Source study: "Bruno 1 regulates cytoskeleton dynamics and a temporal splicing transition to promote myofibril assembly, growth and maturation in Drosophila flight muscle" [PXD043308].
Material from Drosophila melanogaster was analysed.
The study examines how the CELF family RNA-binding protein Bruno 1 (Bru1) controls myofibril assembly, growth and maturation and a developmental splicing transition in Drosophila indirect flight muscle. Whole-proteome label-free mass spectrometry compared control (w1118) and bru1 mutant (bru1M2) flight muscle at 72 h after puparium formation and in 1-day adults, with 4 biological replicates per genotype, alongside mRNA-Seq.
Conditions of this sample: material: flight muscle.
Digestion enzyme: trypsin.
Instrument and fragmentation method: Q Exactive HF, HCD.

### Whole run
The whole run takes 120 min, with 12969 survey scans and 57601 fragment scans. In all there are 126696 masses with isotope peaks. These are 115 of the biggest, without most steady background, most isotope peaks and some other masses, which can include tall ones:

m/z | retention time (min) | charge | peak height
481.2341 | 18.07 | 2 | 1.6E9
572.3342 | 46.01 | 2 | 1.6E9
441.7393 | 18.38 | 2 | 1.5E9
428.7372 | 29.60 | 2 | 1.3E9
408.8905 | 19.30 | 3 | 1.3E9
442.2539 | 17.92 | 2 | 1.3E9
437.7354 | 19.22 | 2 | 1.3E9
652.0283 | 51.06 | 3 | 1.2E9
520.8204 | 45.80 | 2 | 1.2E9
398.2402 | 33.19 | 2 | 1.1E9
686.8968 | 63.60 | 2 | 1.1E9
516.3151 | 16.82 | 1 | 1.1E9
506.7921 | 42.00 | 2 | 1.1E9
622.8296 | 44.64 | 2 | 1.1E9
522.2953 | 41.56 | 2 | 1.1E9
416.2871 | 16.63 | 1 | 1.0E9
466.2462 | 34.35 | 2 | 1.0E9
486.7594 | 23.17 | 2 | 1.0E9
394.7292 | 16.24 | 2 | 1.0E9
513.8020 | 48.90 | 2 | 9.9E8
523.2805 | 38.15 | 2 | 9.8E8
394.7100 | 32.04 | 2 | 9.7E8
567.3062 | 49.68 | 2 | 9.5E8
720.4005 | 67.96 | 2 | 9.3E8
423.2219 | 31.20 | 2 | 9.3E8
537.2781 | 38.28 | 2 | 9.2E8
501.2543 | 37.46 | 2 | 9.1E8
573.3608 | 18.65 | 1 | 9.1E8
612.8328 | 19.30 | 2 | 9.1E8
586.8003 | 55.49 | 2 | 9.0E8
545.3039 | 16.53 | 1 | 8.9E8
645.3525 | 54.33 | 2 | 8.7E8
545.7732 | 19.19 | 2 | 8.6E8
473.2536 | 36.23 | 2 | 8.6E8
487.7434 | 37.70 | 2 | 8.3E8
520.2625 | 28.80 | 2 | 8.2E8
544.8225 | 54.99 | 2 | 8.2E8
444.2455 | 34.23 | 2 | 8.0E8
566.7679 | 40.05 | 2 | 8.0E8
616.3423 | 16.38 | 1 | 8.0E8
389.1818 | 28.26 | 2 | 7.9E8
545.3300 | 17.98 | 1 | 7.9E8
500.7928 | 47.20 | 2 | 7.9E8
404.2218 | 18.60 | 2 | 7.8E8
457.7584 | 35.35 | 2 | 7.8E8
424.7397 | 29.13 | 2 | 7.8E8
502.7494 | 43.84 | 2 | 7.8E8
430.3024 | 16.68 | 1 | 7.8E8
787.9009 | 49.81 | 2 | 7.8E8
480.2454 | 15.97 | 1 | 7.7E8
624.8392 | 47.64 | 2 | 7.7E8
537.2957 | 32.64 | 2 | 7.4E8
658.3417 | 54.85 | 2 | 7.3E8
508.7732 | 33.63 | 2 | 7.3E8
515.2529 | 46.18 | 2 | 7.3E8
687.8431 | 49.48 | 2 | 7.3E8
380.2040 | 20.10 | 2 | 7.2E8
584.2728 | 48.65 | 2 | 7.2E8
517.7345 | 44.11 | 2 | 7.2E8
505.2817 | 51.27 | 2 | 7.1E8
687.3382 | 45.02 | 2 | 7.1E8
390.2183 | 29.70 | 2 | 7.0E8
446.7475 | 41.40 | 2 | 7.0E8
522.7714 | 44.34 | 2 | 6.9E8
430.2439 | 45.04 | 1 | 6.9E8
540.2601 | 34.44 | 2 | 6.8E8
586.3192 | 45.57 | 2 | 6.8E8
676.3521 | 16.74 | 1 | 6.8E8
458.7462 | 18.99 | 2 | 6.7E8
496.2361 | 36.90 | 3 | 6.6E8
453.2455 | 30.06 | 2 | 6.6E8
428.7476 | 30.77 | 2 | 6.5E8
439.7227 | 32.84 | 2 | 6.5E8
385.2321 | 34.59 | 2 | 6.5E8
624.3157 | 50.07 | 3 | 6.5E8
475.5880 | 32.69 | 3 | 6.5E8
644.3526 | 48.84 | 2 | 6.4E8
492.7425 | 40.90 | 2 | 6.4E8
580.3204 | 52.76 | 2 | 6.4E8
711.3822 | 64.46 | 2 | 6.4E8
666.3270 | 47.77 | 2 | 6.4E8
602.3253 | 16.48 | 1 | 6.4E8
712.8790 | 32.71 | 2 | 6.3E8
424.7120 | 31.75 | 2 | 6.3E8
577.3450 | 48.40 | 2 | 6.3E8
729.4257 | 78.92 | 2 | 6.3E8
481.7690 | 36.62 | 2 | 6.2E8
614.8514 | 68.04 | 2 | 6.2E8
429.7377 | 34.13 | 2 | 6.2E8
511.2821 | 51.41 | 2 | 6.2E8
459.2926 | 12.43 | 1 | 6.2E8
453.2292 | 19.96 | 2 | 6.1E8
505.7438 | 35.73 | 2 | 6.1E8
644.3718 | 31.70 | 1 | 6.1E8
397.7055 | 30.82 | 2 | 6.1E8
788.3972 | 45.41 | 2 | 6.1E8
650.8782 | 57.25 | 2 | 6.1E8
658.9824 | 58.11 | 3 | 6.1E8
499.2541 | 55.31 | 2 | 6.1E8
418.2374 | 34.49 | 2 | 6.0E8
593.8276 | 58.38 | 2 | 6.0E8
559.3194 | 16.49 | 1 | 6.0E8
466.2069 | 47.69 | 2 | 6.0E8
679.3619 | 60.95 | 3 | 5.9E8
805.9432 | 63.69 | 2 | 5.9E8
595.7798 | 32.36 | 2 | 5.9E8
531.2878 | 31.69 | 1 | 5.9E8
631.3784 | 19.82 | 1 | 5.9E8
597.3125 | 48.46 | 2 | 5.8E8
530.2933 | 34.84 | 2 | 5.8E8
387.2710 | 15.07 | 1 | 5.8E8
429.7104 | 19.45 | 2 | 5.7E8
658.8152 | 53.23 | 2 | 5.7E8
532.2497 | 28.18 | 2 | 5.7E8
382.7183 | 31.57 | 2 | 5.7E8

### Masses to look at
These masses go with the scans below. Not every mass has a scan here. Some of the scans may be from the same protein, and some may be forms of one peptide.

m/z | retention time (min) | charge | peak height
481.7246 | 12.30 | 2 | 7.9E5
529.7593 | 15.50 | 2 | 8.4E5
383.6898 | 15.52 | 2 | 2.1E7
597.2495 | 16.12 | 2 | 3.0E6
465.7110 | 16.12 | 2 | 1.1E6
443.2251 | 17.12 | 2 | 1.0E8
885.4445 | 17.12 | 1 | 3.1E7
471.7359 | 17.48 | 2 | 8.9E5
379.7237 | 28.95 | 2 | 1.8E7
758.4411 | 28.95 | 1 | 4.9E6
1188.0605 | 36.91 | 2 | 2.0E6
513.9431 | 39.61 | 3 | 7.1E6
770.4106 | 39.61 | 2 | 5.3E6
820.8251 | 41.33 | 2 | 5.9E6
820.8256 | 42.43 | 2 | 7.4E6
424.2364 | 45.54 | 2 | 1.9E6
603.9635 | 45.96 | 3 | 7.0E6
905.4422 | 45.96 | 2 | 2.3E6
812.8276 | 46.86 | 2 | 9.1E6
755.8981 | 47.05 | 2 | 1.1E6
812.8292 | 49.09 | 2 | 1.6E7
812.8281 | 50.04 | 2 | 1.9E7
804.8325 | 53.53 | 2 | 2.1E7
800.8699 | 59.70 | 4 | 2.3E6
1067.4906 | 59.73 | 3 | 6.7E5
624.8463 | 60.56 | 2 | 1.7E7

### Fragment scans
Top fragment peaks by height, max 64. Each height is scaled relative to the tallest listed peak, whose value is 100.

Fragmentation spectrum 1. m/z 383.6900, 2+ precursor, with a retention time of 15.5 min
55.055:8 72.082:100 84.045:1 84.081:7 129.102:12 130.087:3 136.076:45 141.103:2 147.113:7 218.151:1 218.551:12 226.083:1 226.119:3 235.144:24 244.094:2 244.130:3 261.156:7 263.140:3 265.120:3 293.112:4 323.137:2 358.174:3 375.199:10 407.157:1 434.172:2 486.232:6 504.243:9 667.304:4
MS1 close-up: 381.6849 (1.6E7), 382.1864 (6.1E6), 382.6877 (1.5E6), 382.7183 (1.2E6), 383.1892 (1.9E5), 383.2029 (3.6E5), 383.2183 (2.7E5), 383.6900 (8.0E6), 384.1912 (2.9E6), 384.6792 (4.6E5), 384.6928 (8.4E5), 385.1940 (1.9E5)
Peak identities: no ion series assigned
Matches: unidentified

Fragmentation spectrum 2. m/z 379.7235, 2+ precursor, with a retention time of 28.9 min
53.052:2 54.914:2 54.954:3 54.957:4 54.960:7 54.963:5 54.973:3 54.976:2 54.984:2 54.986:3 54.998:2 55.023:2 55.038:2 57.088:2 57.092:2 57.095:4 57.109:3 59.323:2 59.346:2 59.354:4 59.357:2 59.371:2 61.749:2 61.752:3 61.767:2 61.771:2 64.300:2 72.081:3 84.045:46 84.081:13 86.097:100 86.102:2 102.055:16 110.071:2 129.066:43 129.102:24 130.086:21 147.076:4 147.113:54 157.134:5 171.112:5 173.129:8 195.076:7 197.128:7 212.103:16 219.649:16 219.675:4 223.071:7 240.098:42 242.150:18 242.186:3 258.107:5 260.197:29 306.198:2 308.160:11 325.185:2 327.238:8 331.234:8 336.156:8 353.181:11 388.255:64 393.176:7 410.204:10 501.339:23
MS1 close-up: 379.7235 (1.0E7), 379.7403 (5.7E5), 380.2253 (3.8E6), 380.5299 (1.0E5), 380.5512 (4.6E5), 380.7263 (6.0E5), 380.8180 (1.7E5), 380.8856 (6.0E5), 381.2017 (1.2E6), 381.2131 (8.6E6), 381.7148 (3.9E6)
Peak identities: 147.113 -> y1 +K, 260.197 -> y2 +I, 331.234 -> y3 +A, 388.255 -> y4 +G, 501.339 -> y5 +L, 258.107 -> b2 +EQ, 129.102 -> y1-H2O, 130.086 -> y1-NH3, 242.186 -> y2-H2O, 240.098 -> b2-H2O, 353.181 -> b3-H2O, 410.204 -> b4-H2O, 102.055 -> a1, 129.066 -> int(GA), 171.112 -> int(LG), 242.150 -> int(QL), 84.045 -> immonium E-H2O, 84.081 -> immonium K-NH3, 86.097 -> immonium L/I
Matches: {"EQLGAIK": "90%"}

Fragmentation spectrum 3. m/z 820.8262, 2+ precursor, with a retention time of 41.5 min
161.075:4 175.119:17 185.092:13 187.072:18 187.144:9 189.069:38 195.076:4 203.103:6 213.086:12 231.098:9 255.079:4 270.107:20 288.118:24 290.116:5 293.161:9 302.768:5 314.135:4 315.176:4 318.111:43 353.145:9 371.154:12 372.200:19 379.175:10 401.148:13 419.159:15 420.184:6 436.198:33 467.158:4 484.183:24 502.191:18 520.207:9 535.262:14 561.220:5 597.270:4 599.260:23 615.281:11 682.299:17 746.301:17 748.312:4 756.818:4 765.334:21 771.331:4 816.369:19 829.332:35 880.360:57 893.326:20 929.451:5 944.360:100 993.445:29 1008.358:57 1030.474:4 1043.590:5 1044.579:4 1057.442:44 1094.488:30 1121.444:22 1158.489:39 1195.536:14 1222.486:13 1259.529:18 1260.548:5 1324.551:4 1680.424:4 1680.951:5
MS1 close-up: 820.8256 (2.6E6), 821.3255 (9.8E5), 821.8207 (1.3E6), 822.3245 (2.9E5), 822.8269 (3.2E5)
Peak identities: 175.119 -> y1 +R, 379.175 -> y3 +GM[+15.9949], 436.198 -> y4 +G, 599.260 -> y5 +Y, 893.326 -> y7 +MM[+31.9898], 1008.358 -> y8 +D, 1121.444 -> y9 +I, 561.220 -> y9^2, 1222.486 -> y10 +T, 189.069 -> b2 +MG, 318.111 -> b3 +E, 419.159 -> b4 +T, 520.207 -> b5 +T, 748.312 -> b7 +ID, 315.176 -> y3-CH4SO, 372.200 -> y4-CH4SO, 535.262 -> y5-CH4SO, 829.332 -> y7-CH4SO, 944.360 -> y8-CH4SO, 1057.442 -> y9-CH4SO, 1158.489 -> y10-CH4SO, 746.301 -> y13-H2O^2, 401.148 -> b4-H2O, 502.191 -> b5-H2O, 615.281 -> b6-H2O, 161.075 -> a2, 290.116 -> a3, 270.107 -> int(GET-H2O), 288.118 -> int(GET)
Matches: {"MGETTIDMM[+31.9898]YGGM[+15.9949]R": "55%", "MGETTIDM[+31.9898]MYGGM[+15.9949]R": "35%"}
The doubt is over which residue is modified.
Source protein: Probable citrate synthase, mitochondrial (Cs1, Q9W401)

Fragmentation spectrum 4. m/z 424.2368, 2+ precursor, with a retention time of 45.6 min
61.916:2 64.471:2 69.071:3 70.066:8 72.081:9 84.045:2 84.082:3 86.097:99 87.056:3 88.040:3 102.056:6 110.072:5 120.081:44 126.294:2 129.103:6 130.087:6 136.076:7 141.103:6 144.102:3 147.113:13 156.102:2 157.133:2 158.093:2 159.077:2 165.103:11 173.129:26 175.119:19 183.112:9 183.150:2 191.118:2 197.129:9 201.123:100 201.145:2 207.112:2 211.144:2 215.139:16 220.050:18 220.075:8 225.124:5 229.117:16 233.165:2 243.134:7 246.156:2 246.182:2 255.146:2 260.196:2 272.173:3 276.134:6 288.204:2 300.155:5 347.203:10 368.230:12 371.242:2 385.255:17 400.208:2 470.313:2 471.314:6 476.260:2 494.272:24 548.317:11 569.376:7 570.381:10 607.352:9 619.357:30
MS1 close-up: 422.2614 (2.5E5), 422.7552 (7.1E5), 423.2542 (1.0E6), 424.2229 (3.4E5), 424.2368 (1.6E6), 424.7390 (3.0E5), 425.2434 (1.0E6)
Peak identities: 175.119 -> y1 +R, 288.204 -> y2 +L, 385.255 -> y3 +P, 548.317 -> y4 +Y, 619.357 -> y5 +A, 229.117 -> b2 +DI, 300.155 -> b3 +A, 158.093 -> y1-NH3, 368.230 -> y3-NH3, 88.040 -> a1, 201.123 -> a2, 183.150 -> int(PL-CO), 211.144 -> int(PL), 70.066 -> immonium P, 86.097 -> immonium L/I, 136.076 -> immonium Y
Matches: {"DIAYPLR": "95%"}
Source protein: Failed axon connections (fax, Q95RI5)

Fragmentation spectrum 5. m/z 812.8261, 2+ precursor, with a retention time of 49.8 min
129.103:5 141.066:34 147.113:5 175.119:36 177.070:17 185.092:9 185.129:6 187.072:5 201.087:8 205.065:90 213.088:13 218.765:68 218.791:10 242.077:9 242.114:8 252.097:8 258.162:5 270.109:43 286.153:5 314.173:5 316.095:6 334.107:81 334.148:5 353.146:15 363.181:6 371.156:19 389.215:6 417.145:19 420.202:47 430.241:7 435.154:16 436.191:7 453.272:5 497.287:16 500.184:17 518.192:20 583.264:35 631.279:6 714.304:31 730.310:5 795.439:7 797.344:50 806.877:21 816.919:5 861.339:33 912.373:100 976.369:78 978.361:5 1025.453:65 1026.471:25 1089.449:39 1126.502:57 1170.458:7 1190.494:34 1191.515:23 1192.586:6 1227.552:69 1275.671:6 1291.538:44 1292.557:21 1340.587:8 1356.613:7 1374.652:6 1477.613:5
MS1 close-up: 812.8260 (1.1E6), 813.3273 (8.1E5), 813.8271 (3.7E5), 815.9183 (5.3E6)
Peak identities: 175.119 -> y1 +R, 363.181 -> y3 +GM, 420.202 -> y4 +G, 583.264 -> y5 +Y, 714.304 -> y6 +M, 861.339 -> y7 +M[+15.9949], 976.369 -> y8 +D, 1089.449 -> y9 +I, 1190.494 -> y10 +T, 1291.538 -> y11 +T, 1477.613 -> y13 +GE, 205.065 -> b2 +M[+15.9949]G, 334.107 -> b3 +E, 435.154 -> b4 +T, 797.344 -> y7-CH4SO, 912.373 -> y8-CH4SO, 1025.453 -> y9-CH4SO, 1126.502 -> y10-CH4SO, 1227.552 -> y11-CH4SO, 730.310 -> y13-H2O^2, 141.066 -> b2-CH4SO, 270.109 -> b3-CH4SO, 316.095 -> b3-H2O, 371.156 -> b4-CH4SO, 417.145 -> b4-H2O, 518.192 -> b5-H2O, 631.279 -> b6-H2O, 177.070 -> a2, 187.072 -> int(GE)
Matches: {"M[+15.9949]GETTIDM[+15.9949]MYGGMR": "90%", "M[+15.9949]GETTIDMM[+15.9949]YGGMR": "5%"}
The doubt is over which residue is modified.
Source protein: Probable citrate synthase, mitochondrial (Cs1, Q9W401)

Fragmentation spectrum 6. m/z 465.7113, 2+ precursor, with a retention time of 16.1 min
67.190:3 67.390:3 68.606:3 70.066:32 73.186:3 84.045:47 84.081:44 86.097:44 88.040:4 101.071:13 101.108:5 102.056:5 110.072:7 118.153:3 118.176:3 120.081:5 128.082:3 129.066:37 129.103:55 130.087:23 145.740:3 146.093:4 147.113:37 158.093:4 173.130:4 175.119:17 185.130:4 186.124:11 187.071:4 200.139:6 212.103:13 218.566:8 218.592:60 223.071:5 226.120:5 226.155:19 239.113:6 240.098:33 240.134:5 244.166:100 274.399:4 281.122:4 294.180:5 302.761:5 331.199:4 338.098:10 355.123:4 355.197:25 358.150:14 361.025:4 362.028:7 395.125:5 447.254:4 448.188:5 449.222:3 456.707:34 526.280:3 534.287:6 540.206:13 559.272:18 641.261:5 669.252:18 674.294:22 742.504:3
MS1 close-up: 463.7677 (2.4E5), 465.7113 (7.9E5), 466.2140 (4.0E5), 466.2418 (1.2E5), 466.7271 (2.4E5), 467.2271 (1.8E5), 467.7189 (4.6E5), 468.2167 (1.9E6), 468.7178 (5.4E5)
Peak identities: 147.113 -> y1 +K, 244.166 -> y2 +P, 559.272 -> y5 +GEE, 674.294 -> y6 +D, 129.103 -> y1-H2O, 130.087 -> y1-NH3, 226.155 -> y2-H2O, 355.197 -> y3-H2O, 239.113 -> b2-H2O, 240.098 -> b2-NH3, 355.123 -> b3-NH3, 540.206 -> b5-H2O, 669.252 -> b6-H2O, 101.071 -> a1, 456.707 -> precursor-H2O^2, 187.071 -> int(GE), 70.066 -> immonium P, 84.045 -> immonium E-H2O, 84.081 -> immonium K-NH3, 88.040 -> immonium D, 101.108 -> immonium K, 102.056 -> immonium E
Matches: {"QQDGEEPK": "98%"}
Source protein: Failed axon connections (fax, Q95RI5)

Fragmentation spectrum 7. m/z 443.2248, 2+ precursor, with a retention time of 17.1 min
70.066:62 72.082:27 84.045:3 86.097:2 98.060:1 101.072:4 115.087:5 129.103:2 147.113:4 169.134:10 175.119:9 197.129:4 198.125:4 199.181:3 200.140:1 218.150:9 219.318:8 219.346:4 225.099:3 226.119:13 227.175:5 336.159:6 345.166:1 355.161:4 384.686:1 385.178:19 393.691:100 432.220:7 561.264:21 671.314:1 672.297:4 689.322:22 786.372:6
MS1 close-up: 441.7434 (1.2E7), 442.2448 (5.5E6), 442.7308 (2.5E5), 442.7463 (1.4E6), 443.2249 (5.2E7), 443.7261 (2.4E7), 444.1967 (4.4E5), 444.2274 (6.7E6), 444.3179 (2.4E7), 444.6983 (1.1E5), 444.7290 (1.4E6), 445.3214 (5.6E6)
Peak identities: 175.119 -> y1 +R, 432.220 -> y3 +QE, 561.264 -> y4 +E, 689.322 -> y5 +Q, 345.166 -> y5^2, 786.372 -> y6 +P, 393.691 -> y6^2, 197.129 -> b2 +VP, 671.314 -> y5-H2O, 672.297 -> y5-NH3, 336.159 -> y5-H2O^2, 384.686 -> y6-H2O^2, 385.178 -> y6-NH3^2, 169.134 -> a2, 198.125 -> int(PQ-CO), 226.119 -> int(PQ), 355.161 -> int(PQE), 70.066 -> immonium P, 72.082 -> immonium V, 84.045 -> immonium E-H2O, 101.072 -> immonium Q
Matches: {"VPQEQER": "99%"}
Source protein: Probable citrate synthase, mitochondrial (Cs1, Q9W401)

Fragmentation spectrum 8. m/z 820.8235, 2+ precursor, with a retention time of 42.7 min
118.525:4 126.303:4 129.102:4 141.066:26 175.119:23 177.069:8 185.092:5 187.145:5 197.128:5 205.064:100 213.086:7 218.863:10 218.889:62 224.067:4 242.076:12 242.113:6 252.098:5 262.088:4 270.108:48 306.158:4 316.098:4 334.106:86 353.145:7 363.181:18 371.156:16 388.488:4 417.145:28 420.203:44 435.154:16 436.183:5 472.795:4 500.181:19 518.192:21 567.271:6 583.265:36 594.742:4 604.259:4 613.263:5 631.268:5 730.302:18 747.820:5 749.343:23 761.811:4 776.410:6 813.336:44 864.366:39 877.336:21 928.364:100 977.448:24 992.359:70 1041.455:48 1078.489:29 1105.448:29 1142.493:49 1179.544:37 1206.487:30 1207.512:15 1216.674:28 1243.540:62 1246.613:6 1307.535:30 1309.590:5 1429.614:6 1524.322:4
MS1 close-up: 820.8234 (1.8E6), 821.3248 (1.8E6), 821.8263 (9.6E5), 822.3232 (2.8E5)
Peak identities: 175.119 -> y1 +R, 306.158 -> y2 +M, 363.181 -> y3 +G, 420.203 -> y4 +G, 583.265 -> y5 +Y, 877.336 -> y7 +M[+31.9898]M, 992.359 -> y8 +D, 1105.448 -> y9 +I, 1206.487 -> y10 +T, 1307.535 -> y11 +T, 205.064 -> b2 +M[+15.9949]G, 334.106 -> b3 +E, 435.154 -> b4 +T, 594.742 -> y10-H2O^2, 141.066 -> b2-CH4SO, 270.108 -> b3-CH4SO, 316.098 -> b3-H2O, 371.156 -> b4-CH4SO, 417.145 -> b4-H2O, 518.192 -> b5-H2O, 631.268 -> b6-H2O, 177.069 -> a2
Matches: {"M[+15.9949]GETTIDM[+31.9898]MYGGMR": "45%", "M[+15.9949]GETTIDMM[+31.9898]YGGMR": "45%"}
The doubt is over which residue is modified.
Source protein: Probable citrate synthase, mitochondrial (Cs1, Q9W401)

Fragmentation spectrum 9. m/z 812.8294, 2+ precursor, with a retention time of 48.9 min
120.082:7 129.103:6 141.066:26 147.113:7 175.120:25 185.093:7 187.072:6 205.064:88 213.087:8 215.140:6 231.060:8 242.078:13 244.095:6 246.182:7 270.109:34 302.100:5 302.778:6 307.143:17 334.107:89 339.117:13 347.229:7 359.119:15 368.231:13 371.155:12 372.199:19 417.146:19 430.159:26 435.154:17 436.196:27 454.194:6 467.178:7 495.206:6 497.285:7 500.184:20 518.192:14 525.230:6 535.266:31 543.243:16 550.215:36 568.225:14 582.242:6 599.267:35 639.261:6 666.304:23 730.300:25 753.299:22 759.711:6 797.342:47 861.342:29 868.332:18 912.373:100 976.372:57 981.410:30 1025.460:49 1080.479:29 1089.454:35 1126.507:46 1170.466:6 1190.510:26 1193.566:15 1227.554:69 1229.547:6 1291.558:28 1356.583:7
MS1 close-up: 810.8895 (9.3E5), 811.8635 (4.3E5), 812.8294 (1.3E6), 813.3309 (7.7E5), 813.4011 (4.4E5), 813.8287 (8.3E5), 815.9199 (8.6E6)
The same precursor as scan 5. A modification may sit on another residue here, which would move the fragments between the two sites. The peaks in common include that scan's b3, b4, y1, y7, y8, y9, y10 and y11.
Peak identities: 175.120 -> y1 +R, 436.196 -> y4 +GGM[+15.9949], 599.267 -> y5 +Y, 730.300 -> y6 +M, 861.342 -> y7 +M, 976.372 -> y8 +D, 1089.454 -> y9 +I, 1190.510 -> y10 +T, 1291.558 -> y11 +T, 205.064 -> b2 +M[+15.9949]G, 334.107 -> b3 +E, 435.154 -> b4 +T, 372.199 -> y4-CH4SO, 535.266 -> y5-CH4SO, 582.242 -> y5-NH3, 666.304 -> y6-CH4SO, 797.342 -> y7-CH4SO, 912.373 -> y8-CH4SO, 1025.460 -> y9-CH4SO, 1126.507 -> y10-CH4SO, 1227.554 -> y11-CH4SO, 141.066 -> b2-CH4SO, 270.109 -> b3-CH4SO, 371.155 -> b4-CH4SO, 417.146 -> b4-H2O, 518.192 -> b5-H2O
Matches: {"M[+15.9949]GETTIDMMYGGM[+15.9949]R": "99%"}
Source protein: Probable citrate synthase, mitochondrial (Cs1, Q9W401)

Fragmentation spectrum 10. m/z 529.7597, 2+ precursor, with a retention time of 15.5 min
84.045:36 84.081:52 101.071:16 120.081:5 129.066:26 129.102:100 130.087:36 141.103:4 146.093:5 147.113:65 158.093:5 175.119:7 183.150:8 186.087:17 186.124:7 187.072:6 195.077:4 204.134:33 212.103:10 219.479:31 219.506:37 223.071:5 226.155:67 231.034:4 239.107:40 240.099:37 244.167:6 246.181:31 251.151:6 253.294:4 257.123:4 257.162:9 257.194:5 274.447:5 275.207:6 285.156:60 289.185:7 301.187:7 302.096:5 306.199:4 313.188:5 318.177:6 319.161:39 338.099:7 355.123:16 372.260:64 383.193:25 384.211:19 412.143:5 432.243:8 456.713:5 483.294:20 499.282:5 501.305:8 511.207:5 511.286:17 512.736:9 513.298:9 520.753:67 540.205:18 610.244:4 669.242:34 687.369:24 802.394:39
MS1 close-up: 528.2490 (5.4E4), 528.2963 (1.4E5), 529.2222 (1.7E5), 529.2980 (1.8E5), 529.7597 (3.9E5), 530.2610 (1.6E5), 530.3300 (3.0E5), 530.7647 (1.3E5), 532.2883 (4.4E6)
Against scan 6, this peptide measures about 128.10 Da heavier. The peaks in common include that scan's y1. Shifted by that mass: scan 6's y2 to 372.260 (y3 here), y5 to 687.369 (y6 here), y6 to 802.394 (y7 here).
Peak identities: 147.113 -> y1 +K, 275.207 -> y2 +K, 372.260 -> y3 +P, 501.305 -> y4 +E, 251.151 -> y4^2, 687.369 -> y6 +GE, 802.394 -> y7 +D, 257.123 -> b2 +QQ, 456.713 -> b8^2, 129.102 -> y1-H2O, 130.087 -> y1-NH3, 483.294 -> y4-H2O, 240.099 -> b2-NH3, 355.123 -> b3-NH3, 412.143 -> b4-NH3, 540.205 -> b5-H2O, 669.242 -> b6-H2O, 101.071 -> a1, 520.753 -> precursor-H2O^2, 302.096 -> int(DGE), 84.045 -> immonium E-H2O, 84.081 -> immonium K-NH3
Matches: {"QQDGEEPKK": "99%"}
Source protein: Failed axon connections (fax, Q95RI5)

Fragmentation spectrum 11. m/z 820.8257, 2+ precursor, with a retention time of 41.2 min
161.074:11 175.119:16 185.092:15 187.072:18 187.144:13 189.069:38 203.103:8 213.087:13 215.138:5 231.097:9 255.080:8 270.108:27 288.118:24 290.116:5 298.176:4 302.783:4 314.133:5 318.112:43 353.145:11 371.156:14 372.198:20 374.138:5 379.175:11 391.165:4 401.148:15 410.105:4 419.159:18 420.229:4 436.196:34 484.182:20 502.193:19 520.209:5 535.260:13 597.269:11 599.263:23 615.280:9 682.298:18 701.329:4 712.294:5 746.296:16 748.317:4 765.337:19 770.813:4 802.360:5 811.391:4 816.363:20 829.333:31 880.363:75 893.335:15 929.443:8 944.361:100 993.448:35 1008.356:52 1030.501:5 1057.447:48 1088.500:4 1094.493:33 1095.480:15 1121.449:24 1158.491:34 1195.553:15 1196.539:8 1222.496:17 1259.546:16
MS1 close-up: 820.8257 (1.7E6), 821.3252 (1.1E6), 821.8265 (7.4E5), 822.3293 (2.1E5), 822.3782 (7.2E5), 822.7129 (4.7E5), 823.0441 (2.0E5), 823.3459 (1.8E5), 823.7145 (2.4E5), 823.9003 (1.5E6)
Against scan 9, this peptide measures about 15.99 Da heavier. Recurring here: scan 9's y1, y4 and y5.
Peak identities: 175.119 -> y1 +R, 379.175 -> y3 +GM[+15.9949], 436.196 -> y4 +G, 599.263 -> y5 +Y, 893.335 -> y7 +MM[+31.9898], 1008.356 -> y8 +D, 1121.449 -> y9 +I, 1222.496 -> y10 +T, 189.069 -> b2 +MG, 318.112 -> b3 +E, 419.159 -> b4 +T, 520.209 -> b5 +T, 748.317 -> b7 +ID, 372.198 -> y4-CH4SO, 535.260 -> y5-CH4SO, 829.333 -> y7-CH4SO, 944.361 -> y8-CH4SO, 1057.447 -> y9-CH4SO, 1158.491 -> y10-CH4SO, 1259.546 -> y11-CH4SO, 746.296 -> y13-H2O^2, 401.148 -> b4-H2O, 502.193 -> b5-H2O, 615.280 -> b6-H2O, 161.074 -> a2, 290.116 -> a3, 391.165 -> a4, 270.108 -> int(GET-H2O), 288.118 -> int(GET), 410.105 -> int(DMM[+31.9898])
Matches: {"MGETTIDMM[+31.9898]YGGM[+15.9949]R": "50%", "MGETTIDM[+31.9898]MYGGM[+15.9949]R": "40%"}
The doubt is over which residue is modified.
Source protein: Probable citrate synthase, mitochondrial (Cs1, Q9W401)

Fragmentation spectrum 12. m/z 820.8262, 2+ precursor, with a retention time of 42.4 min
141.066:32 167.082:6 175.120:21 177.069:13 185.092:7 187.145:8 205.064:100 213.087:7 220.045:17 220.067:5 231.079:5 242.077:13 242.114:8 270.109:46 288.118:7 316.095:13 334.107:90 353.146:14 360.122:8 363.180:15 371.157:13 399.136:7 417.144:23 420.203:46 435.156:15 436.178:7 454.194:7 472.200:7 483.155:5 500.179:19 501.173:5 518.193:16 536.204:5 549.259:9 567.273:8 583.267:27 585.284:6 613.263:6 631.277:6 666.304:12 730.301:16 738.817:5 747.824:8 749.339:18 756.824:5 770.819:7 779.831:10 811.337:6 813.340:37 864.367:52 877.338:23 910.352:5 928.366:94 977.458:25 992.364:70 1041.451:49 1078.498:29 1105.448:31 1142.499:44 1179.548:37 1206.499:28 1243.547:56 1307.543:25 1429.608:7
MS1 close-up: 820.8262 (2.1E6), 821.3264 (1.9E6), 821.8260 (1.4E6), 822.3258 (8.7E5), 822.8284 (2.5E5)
Peak identities: 175.120 -> y1 +R, 363.180 -> y3 +GM, 420.203 -> y4 +G, 583.267 -> y5 +Y, 877.338 -> y7 +MM[+31.9898], 992.364 -> y8 +D, 1105.448 -> y9 +I, 1206.499 -> y10 +T, 1307.543 -> y11 +T, 205.064 -> b2 +M[+15.9949]G, 334.107 -> b3 +E, 435.156 -> b4 +T, 536.204 -> b5 +T, 141.066 -> b2-CH4SO, 270.109 -> b3-CH4SO, 316.095 -> b3-H2O, 371.157 -> b4-CH4SO, 417.144 -> b4-H2O, 518.193 -> b5-H2O, 631.277 -> b6-H2O, 177.069 -> a2, 288.118 -> int(GET)
Matches: {"M[+15.9949]GETTIDMM[+31.9898]YGGMR": "45%", "M[+15.9949]GETTIDM[+31.9898]MYGGMR": "45%"}
The doubt is over which residue is modified.
Source protein: Probable citrate synthase, mitochondrial (Cs1, Q9W401)

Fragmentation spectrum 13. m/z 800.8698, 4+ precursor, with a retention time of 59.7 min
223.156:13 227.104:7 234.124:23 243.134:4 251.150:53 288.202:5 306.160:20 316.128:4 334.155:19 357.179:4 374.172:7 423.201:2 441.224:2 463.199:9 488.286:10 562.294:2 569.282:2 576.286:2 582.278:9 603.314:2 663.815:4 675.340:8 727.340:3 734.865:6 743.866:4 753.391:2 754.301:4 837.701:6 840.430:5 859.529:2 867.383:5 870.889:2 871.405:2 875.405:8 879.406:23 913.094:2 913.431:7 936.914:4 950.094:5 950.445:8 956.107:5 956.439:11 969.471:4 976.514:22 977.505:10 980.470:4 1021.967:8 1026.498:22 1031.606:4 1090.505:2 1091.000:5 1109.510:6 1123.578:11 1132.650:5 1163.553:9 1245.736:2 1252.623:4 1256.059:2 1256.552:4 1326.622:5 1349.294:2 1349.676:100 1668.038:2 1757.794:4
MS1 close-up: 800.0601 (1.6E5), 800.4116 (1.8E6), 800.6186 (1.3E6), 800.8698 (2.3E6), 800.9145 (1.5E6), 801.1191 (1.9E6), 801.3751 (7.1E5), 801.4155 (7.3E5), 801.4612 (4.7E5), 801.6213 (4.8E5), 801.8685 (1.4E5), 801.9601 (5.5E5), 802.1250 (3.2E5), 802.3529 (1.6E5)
Peak identities: 441.224 -> y3 +HER, 569.282 -> y4 +Q, 753.391 -> y6 +AL, 840.430 -> y7 +S, 969.471 -> y8 +E, 1026.498 -> y9 +G, 1163.553 -> y10 +H, 582.278 -> y10^2, 1326.622 -> y11 +Y, 663.815 -> y11^2, 1757.794 -> y15, 879.406 -> y15^2, 936.914 -> y16^2 +D, 1021.967 -> y18^2 +GI, 1090.505 -> y19^2 +H, 727.340 -> y19^3, 1256.059 -> y22^2 +SDE, 837.701 -> y22^3, 875.405 -> y23^3 +I, 913.094 -> y24^3 +I, 956.107 -> y25^3 +E, 334.155 -> b2 +FW, 463.199 -> b3 +E, 576.286 -> b4 +I, 870.889 -> y15-NH3^2, 306.160 -> a2, 423.201 -> int(HGID), 913.431 -> y24^3 M+1, 956.439 -> y25^3 M+1, 1091.000 -> y19^2 M+1, 1256.552 -> y22^2 M+1
Matches: {"FWEIISDEHGIDPNGYYHGESALQHER selected as M+1": "99%"}
Source protein: Tubulin beta chain (betaTub97EF, Q8MST5)

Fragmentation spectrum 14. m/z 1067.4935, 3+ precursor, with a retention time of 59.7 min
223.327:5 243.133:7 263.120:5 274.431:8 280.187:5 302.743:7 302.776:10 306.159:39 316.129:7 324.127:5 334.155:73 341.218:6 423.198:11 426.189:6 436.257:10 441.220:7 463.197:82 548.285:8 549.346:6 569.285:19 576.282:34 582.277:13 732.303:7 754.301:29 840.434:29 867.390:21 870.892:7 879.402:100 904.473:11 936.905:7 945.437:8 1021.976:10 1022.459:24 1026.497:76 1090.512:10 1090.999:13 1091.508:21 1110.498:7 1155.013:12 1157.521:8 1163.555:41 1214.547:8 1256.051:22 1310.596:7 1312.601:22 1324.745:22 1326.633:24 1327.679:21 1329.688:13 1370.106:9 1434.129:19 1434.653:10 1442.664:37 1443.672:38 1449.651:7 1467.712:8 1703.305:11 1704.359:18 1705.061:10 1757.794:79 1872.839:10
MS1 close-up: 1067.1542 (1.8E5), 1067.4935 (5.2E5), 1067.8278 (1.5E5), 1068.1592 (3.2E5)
Peak identities: 441.220 -> y3 +HER, 569.285 -> y4 +Q, 840.434 -> y7 +SAL, 1026.497 -> y9 +GE, 1163.555 -> y10 +H, 582.277 -> y10^2, 1326.633 -> y11 +Y, 1757.794 -> y15, 879.402 -> y15^2, 1872.839 -> y16 +D, 936.905 -> y16^2, 1021.976 -> y18^2 +GI, 1090.512 -> y19^2 +H, 1155.013 -> y20^2 +E, 1256.051 -> y22^2 +SD, 1312.601 -> y23^2 +I, 334.155 -> b2 +FW, 463.197 -> b3 +E, 576.282 -> b4 +I, 1157.521 -> b9, 1214.547 -> b10 +G, 1442.664 -> b12 +ID, 870.892 -> y15-NH3^2, 306.159 -> a2, 548.285 -> a4, 243.133 -> int(EI), 316.129 -> int(WE), 423.198 -> int(HGID), 1443.672 -> b12 M+1
Matches: {"FWEIISDEHGIDPNGYYHGESALQHER selected as M+1": "99%"}
Source protein: Tubulin beta chain (betaTub97EF, Q8MST5)

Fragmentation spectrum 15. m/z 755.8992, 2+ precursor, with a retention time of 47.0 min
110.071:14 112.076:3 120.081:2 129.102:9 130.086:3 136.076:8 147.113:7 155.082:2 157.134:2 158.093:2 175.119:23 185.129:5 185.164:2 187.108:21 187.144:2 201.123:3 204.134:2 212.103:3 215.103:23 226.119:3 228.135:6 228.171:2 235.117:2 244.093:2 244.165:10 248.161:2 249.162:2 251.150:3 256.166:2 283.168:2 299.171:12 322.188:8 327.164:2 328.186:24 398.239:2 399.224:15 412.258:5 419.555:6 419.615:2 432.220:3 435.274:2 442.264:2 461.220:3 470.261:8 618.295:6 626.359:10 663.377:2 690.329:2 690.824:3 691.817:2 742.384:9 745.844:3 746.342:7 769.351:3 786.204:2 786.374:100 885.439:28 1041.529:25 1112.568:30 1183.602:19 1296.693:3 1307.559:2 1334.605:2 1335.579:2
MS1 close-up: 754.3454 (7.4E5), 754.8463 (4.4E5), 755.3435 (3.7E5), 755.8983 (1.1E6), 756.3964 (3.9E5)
Compared with scan 7, the neutral mass is about 625.35 Da heavier. Shared peaks include scan 7's y1, y3 and y6.
Peak identities: 175.119 -> y1 +R, 432.220 -> y3 +QE, 786.374 -> y6 +PQE, 885.439 -> y7 +V, 1041.529 -> y8 +K[+27.9949], 1112.568 -> y9 +A, 1183.602 -> y10 +A, 1296.693 -> y11 +L, 215.103 -> b2 +DV, 328.186 -> b3 +L, 399.224 -> b4 +A, 470.261 -> b5 +A, 158.093 -> y1-NH3, 769.351 -> y6-NH3, 187.108 -> a2, 442.264 -> a5, 157.134 -> int(LA-CO), 185.129 -> int(LA), 226.119 -> int(PQ), 228.135 -> int(AK[+27.9949]), 228.171 -> int(K[+27.9949]V-CO), 256.166 -> int(K[+27.9949]V), 299.171 -> int(AAK[+27.9949]), 398.239 -> int(AAK[+27.9949]V), 412.258 -> int(LAAK[+27.9949])
Matches: {"DVLAAK[+27.9949]VPQEQER": "90%"}
Source protein: Probable citrate synthase, mitochondrial (Cs1, Q9W401)

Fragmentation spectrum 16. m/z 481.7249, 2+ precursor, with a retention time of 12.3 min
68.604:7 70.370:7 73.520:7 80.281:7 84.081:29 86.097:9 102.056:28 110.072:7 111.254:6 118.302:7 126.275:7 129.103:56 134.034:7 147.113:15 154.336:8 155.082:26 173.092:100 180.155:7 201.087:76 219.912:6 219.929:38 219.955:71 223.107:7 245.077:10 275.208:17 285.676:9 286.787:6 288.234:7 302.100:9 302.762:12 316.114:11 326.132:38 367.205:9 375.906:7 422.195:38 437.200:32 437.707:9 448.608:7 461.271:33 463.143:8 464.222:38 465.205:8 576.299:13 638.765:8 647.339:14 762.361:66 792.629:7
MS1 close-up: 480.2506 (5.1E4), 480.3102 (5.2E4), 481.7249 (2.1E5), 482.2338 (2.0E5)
Peak identities: 147.113 -> y1 +K, 275.208 -> y2 +K, 461.271 -> y4 +GE, 576.299 -> y5 +D, 647.339 -> y6 +A, 762.361 -> y7 +D, 201.087 -> b2 +AE, 316.114 -> b3 +D, 129.103 -> y1-H2O, 437.200 -> y8-H2O^2, 173.092 -> a2, 302.100 -> int(DAD), 84.081 -> immonium K-NH3, 102.056 -> immonium E
Matches: {"AEDADGEKK": "99%"}
Source protein: Failed axon connections (fax, Q95RI5)

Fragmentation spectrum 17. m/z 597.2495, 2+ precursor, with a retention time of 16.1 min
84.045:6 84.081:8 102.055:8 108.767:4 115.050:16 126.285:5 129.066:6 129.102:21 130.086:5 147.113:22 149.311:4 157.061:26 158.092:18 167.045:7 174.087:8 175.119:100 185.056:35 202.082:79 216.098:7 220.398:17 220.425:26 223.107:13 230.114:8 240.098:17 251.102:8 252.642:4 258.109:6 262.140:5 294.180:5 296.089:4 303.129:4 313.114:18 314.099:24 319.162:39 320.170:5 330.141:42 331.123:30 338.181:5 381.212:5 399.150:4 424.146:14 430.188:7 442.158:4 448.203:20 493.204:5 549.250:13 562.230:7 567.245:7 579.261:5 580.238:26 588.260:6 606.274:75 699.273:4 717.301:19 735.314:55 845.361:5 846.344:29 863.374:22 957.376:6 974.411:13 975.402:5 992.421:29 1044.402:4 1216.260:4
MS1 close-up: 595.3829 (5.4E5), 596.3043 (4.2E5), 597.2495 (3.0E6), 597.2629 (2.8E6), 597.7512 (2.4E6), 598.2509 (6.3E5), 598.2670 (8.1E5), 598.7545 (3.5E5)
Peak identities: 147.113 -> y1 +K, 262.140 -> y2 +D, 319.162 -> y3 +G, 448.203 -> y4 +E, 549.250 -> y5 +T, 606.274 -> y6 +G, 735.314 -> y7 +E, 863.374 -> y8 +Q, 992.421 -> y9 +E, 202.082 -> b2 +SN, 331.123 -> b3 +E, 129.102 -> y1-H2O, 130.086 -> y1-NH3, 430.188 -> y4-H2O, 588.260 -> y6-H2O, 717.301 -> y7-H2O, 845.361 -> y8-H2O, 846.344 -> y8-NH3, 974.411 -> y9-H2O, 185.056 -> b2-NH3, 313.114 -> b3-H2O, 314.099 -> b3-NH3, 442.158 -> b4-NH3, 174.087 -> a2, 303.129 -> a3, 230.114 -> int(EQ-CO), 240.098 -> int(EQ-H2O), 258.109 -> int(EQ), 84.045 -> immonium E-H2O, 84.081 -> immonium K-NH3, 102.055 -> immonium E
Matches: {"SNEQEGTEGDK": "99%"}
Source protein: Failed axon connections (fax, Q95RI5)

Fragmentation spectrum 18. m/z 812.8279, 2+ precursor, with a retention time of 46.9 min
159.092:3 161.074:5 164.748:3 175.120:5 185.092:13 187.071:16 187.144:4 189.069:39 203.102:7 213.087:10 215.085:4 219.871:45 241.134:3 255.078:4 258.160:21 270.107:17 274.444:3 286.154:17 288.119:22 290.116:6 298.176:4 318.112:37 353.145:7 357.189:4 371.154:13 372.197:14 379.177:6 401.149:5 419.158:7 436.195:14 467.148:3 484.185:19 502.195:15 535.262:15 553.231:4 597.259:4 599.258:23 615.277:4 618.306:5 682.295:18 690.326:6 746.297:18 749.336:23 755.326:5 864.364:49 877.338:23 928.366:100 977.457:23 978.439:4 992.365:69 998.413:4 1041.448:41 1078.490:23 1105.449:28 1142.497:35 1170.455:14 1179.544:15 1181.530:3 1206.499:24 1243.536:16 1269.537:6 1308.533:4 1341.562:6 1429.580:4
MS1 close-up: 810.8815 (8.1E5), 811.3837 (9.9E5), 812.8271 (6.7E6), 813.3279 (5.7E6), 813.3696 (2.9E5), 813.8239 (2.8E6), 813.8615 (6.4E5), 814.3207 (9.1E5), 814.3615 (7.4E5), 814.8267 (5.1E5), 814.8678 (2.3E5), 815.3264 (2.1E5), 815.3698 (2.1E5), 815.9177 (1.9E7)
Same precursor as scan 9, but 2 min earlier. A modification may sit on another residue here, which would move the fragments between the two sites. Recurring here: scan 9's y1, y4 and y5.
Peak identities: 175.120 -> y1 +R, 379.177 -> y3 +GM[+15.9949], 436.195 -> y4 +G, 599.258 -> y5 +Y, 746.297 -> y6 +M[+15.9949], 877.338 -> y7 +M, 992.365 -> y8 +D, 1105.449 -> y9 +I, 553.231 -> y9^2, 1206.499 -> y10 +T, 189.069 -> b2 +MG, 318.112 -> b3 +E, 419.158 -> b4 +T, 372.197 -> y4-CH4SO, 535.262 -> y5-CH4SO, 682.295 -> y6-CH4SO, 928.366 -> y8-CH4SO, 1041.448 -> y9-CH4SO, 1142.497 -> y10-CH4SO, 401.149 -> b4-H2O, 502.195 -> b5-H2O, 615.277 -> b6-H2O, 161.074 -> a2, 290.116 -> a3, 270.107 -> int(GET-H2O), 288.119 -> int(GET)
Matches: {"MGETTIDMM[+15.9949]YGGM[+15.9949]R": "98%"}
Source protein: Probable citrate synthase, mitochondrial (Cs1, Q9W401)

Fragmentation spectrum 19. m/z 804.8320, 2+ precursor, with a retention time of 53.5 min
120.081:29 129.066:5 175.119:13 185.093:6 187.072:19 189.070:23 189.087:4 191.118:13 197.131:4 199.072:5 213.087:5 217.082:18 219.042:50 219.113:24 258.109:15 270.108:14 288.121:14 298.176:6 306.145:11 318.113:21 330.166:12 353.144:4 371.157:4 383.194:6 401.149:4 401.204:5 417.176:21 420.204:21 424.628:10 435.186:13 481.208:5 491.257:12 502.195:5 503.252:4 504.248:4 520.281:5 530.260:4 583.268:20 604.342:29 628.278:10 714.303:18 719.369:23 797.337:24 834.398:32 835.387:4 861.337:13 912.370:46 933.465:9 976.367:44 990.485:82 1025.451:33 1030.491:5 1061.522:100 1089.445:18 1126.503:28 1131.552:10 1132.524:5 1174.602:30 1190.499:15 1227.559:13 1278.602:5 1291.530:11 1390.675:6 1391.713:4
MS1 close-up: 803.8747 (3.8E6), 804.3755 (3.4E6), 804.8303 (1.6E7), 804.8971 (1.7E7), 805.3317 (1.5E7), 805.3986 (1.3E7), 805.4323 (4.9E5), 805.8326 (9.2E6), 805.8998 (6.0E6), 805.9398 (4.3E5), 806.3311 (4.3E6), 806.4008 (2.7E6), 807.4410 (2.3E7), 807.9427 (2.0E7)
Compared with scan 5, the neutral mass is about 15.99 Da lighter. Shared peaks include scan 5's y4, y5, y6, y7, y8, y9, y10 and y11. Shifted by that mass: scan 5's b2 to 189.070, b3 to 318.113.
Peak identities: 175.119 -> y1 +R, 420.204 -> y4 +GGM, 583.268 -> y5 +Y, 714.303 -> y6 +M, 861.337 -> y7 +M[+15.9949], 976.367 -> y8 +D, 1089.445 -> y9 +I, 1190.499 -> y10 +T, 1291.530 -> y11 +T, 189.070 -> b2 +MG, 318.113 -> b3 +E, 797.337 -> y7-CH4SO, 912.370 -> y8-CH4SO, 1025.451 -> y9-CH4SO, 1126.503 -> y10-CH4SO, 401.149 -> b4-H2O, 502.195 -> b5-H2O, 330.166 -> int(TID)
Matches: {"MGETTIDM[+15.9949]MYGGMR": "95%"}
Source protein: Probable citrate synthase, mitochondrial (Cs1, Q9W401)
Probable second peptide in the scan: FASEIAGVDDLGTTGR (2+), giving 219.113 -> b2, 306.145 -> b3, 435.186 -> b4, 491.257 -> y5, 604.342 -> y6, 719.369 -> y7, 834.398 -> y8, 933.465 -> y9, 990.485 -> y10, 1061.522 -> y11, 1174.602 -> y12, 1390.675 -> y14

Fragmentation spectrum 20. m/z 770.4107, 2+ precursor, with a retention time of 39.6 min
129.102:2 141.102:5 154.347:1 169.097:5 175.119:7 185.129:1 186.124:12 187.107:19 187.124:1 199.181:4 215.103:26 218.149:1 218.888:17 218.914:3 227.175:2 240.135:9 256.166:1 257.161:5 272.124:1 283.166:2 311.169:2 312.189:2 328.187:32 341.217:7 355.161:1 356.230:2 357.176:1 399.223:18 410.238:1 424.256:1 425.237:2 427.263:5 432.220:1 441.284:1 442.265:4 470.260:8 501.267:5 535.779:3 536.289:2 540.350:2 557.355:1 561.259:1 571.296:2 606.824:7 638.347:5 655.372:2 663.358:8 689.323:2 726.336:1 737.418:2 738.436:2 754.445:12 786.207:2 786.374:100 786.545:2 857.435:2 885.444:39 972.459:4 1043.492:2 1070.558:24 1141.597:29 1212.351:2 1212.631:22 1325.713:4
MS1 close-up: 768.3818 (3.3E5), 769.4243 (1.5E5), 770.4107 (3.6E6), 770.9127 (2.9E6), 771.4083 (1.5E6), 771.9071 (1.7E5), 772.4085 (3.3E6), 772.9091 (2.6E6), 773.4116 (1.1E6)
Compared with scan 15, the neutral mass is about 29.02 Da heavier. The peaks in common include scan 15's b2, b3, b4, b5, y1, y3, y6 and y7. Moved by the same mass: scan 15's y8 to 1070.558, y9 to 1141.597, y10 to 1212.631, y11 to 1325.713.
Peak identities: 175.119 -> y1 +R, 432.220 -> y3 +QE, 561.259 -> y4 +E, 689.323 -> y5 +Q, 786.374 -> y6 +P, 885.444 -> y7 +V, 1070.558 -> y8 +K[+57.0215], 535.779 -> y8^2, 1141.597 -> y9 +A, 571.296 -> y9^2, 1212.631 -> y10 +A, 606.824 -> y10^2, 1325.713 -> y11 +L, 663.358 -> y11^2, 215.103 -> b2 +DV, 328.187 -> b3 +L, 399.223 -> b4 +A, 470.260 -> b5 +A, 655.372 -> b6 +K[+57.0215], 754.445 -> b7 +V, 638.347 -> b6-NH3, 737.418 -> b7-NH3, 187.107 -> a2, 442.265 -> a5, 185.129 -> int(LA), 256.166 -> int(LAA), 257.161 -> int(AK[+57.0215]), 355.161 -> int(PQE), 356.230 -> int(AK[+57.0215]V), 427.263 -> int(AAK[+57.0215]V), 441.284 -> int(LAAK[+57.0215])
Matches: {"DVLAAK[+57.0215]VPQEQER": "90%"}
Source protein: Probable citrate synthase, mitochondrial (Cs1, Q9W401)

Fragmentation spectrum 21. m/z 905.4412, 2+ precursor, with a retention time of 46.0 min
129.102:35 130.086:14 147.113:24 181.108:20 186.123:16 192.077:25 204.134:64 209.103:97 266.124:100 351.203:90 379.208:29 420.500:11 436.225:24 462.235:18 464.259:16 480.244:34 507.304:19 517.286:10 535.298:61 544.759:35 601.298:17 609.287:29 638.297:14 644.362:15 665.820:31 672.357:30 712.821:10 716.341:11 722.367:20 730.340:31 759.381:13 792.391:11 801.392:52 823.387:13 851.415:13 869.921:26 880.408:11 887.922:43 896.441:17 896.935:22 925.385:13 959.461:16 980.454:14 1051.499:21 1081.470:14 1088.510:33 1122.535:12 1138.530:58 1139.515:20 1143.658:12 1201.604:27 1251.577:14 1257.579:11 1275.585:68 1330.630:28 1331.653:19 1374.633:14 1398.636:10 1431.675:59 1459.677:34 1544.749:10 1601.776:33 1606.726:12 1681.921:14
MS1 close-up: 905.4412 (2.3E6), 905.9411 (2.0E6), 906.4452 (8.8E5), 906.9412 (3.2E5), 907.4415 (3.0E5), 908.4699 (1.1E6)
Peak identities: 147.113 -> y1 +K, 204.134 -> y2 +G, 351.203 -> y3 +F, 480.244 -> y4 +E, 609.287 -> y5 +E, 722.367 -> y6 +I, 851.415 -> y7 +E, 980.454 -> y8 +E, 1051.499 -> y9 +A, 1138.530 -> y10 +S, 1275.585 -> y11 +H, 638.297 -> y11^2, 1431.675 -> y13 +GV, 716.341 -> y13^2, 1544.749 -> y14 +I, 1601.776 -> y15 +G, 801.392 -> y15^2, 869.921 -> y16^2 +H, 209.103 -> b2 +AH, 266.124 -> b3 +G, 379.208 -> b4 +I, 436.225 -> b5 +G, 535.298 -> b6 +V, 672.357 -> b7 +H, 759.381 -> b8 +S, 959.461 -> b10 +AE, 1088.510 -> b11 +E, 544.759 -> b11^2, 1201.604 -> b12 +I, 601.298 -> b12^2, 1330.630 -> b13 +E, 665.820 -> b13^2, 1459.677 -> b14 +E, 730.340 -> b14^2, 129.102 -> y1-H2O, 130.086 -> y1-NH3, 186.123 -> y2-H2O, 462.235 -> y4-H2O, 1257.579 -> y11-H2O, 792.391 -> y15-H2O^2, 517.286 -> b6-H2O, 823.387 -> b16-H2O^2, 181.108 -> a2, 507.304 -> a6, 644.362 -> a7, 896.441 -> precursor-H2O^2, 896.935 -> precursor-NH3^2
Matches: {"AHGIGVHSAEEIEEFGK": "99%"}
Source protein: Failed axon connections (fax, Q95RI5)

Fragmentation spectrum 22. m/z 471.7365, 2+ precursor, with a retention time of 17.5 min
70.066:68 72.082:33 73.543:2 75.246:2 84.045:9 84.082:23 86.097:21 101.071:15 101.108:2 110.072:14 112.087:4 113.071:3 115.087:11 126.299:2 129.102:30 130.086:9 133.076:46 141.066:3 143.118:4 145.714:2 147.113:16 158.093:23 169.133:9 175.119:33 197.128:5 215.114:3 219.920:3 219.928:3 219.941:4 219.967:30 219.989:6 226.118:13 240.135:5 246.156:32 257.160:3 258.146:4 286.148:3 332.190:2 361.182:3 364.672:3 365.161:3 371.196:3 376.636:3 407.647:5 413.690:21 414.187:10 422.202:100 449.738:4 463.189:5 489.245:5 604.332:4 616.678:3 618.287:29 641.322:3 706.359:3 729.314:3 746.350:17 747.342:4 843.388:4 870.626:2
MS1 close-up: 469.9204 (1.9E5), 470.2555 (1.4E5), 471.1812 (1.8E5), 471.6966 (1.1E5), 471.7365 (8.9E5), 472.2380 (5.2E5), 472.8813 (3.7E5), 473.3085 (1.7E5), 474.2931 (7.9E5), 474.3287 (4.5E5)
Against scan 7, the neutral mass is about 57.02 Da heavier. Recurring here: scan 7's b2 and y1. Moved by the same mass, divided by the ion's charge: that scan's y3 to 489.245, y4 to 618.287, y5 to 746.350, y6 to 843.388, y6^2 to 422.202.
Peak identities: 175.119 -> y1 +R, 361.182 -> y2 +E[+57.0215], 489.245 -> y3 +Q, 618.287 -> y4 +E, 746.350 -> y5 +Q, 843.388 -> y6 +P, 422.202 -> y6^2, 197.128 -> b2 +VP, 158.093 -> y1-NH3, 729.314 -> y5-NH3, 364.672 -> y5-H2O^2, 365.161 -> y5-NH3^2, 413.690 -> y6-NH3^2, 169.133 -> a2, 226.118 -> int(PQ), 70.066 -> immonium P, 72.082 -> immonium V, 84.045 -> immonium E-H2O, 101.071 -> immonium Q, 112.087 -> immonium R-NH3
Matches: {"VPQEQE[+57.0215]R": "90%"}
Source protein: Probable citrate synthase, mitochondrial (Cs1, Q9W401)

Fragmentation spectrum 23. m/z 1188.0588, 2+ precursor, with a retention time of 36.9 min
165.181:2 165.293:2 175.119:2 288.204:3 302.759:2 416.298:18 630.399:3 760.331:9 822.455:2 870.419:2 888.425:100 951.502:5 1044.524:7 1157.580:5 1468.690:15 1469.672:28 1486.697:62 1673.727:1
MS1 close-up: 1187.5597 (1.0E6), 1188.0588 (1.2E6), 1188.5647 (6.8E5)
Peak identities: no ion series assigned
Matches: not identified

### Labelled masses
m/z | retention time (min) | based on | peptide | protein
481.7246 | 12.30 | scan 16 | AEDADGEKK | fax
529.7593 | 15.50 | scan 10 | QQDGEEPKK | fax
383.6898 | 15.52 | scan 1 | unlabelled | -
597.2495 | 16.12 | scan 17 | SNEQEGTEGDK | fax
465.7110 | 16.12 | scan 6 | QQDGEEPK | fax
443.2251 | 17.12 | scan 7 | VPQEQER | Cs1
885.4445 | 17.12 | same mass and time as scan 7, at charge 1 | VPQEQER | Cs1
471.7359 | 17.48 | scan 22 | VPQEQE[+57.0215]R | Cs1
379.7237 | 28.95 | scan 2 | EQLGAIK | -
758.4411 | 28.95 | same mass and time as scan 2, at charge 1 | EQLGAIK | -
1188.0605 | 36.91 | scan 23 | unlabelled | -
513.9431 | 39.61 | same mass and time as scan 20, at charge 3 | DVLAAK[+57.0215]VPQEQER | Cs1
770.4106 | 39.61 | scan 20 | DVLAAK[+57.0215]VPQEQER | Cs1
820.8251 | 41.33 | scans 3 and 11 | MGETTIDMM[+31.9898]YGGM[+15.9949]R (site uncertain) | Cs1
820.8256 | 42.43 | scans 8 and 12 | M[+15.9949]GETTIDMM[+31.9898]YGGMR (site uncertain) | Cs1
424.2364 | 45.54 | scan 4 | DIAYPLR | fax
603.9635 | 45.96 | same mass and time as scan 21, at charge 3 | AHGIGVHSAEEIEEFGK | fax
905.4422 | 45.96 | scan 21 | AHGIGVHSAEEIEEFGK | fax
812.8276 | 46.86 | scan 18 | MGETTIDMM[+15.9949]YGGM[+15.9949]R | Cs1
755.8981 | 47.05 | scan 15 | DVLAAK[+27.9949]VPQEQER | Cs1
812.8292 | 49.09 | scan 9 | M[+15.9949]GETTIDMMYGGM[+15.9949]R | Cs1
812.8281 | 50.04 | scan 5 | M[+15.9949]GETTIDM[+15.9949]MYGGMR (site uncertain) | Cs1
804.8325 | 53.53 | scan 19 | MGETTIDM[+15.9949]MYGGMR | Cs1
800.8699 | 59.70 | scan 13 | FWEIISDEHGIDPNGYYHGESALQHER selected as M+1 | betaTub97EF
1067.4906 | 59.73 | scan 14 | FWEIISDEHGIDPNGYYHGESALQHER selected as M+1 | betaTub97EF
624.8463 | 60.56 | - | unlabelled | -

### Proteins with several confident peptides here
- Scans 3, 5, 7, 8, 9, 11, 12, 15, 18, 19, 20 and 22: 3 peptides of Probable citrate synthase, mitochondrial (Cs1, Q9W401). These scans cover residues 36-48 and 61-74 of its 464 residues.
- Scans 4, 6, 10, 16, 17 and 21: 6 peptides of Failed axon connections (fax, Q95RI5). These scans cover residues 48-56, 66-74, 262-278, 319-325 and 382-392 of its 418 residues.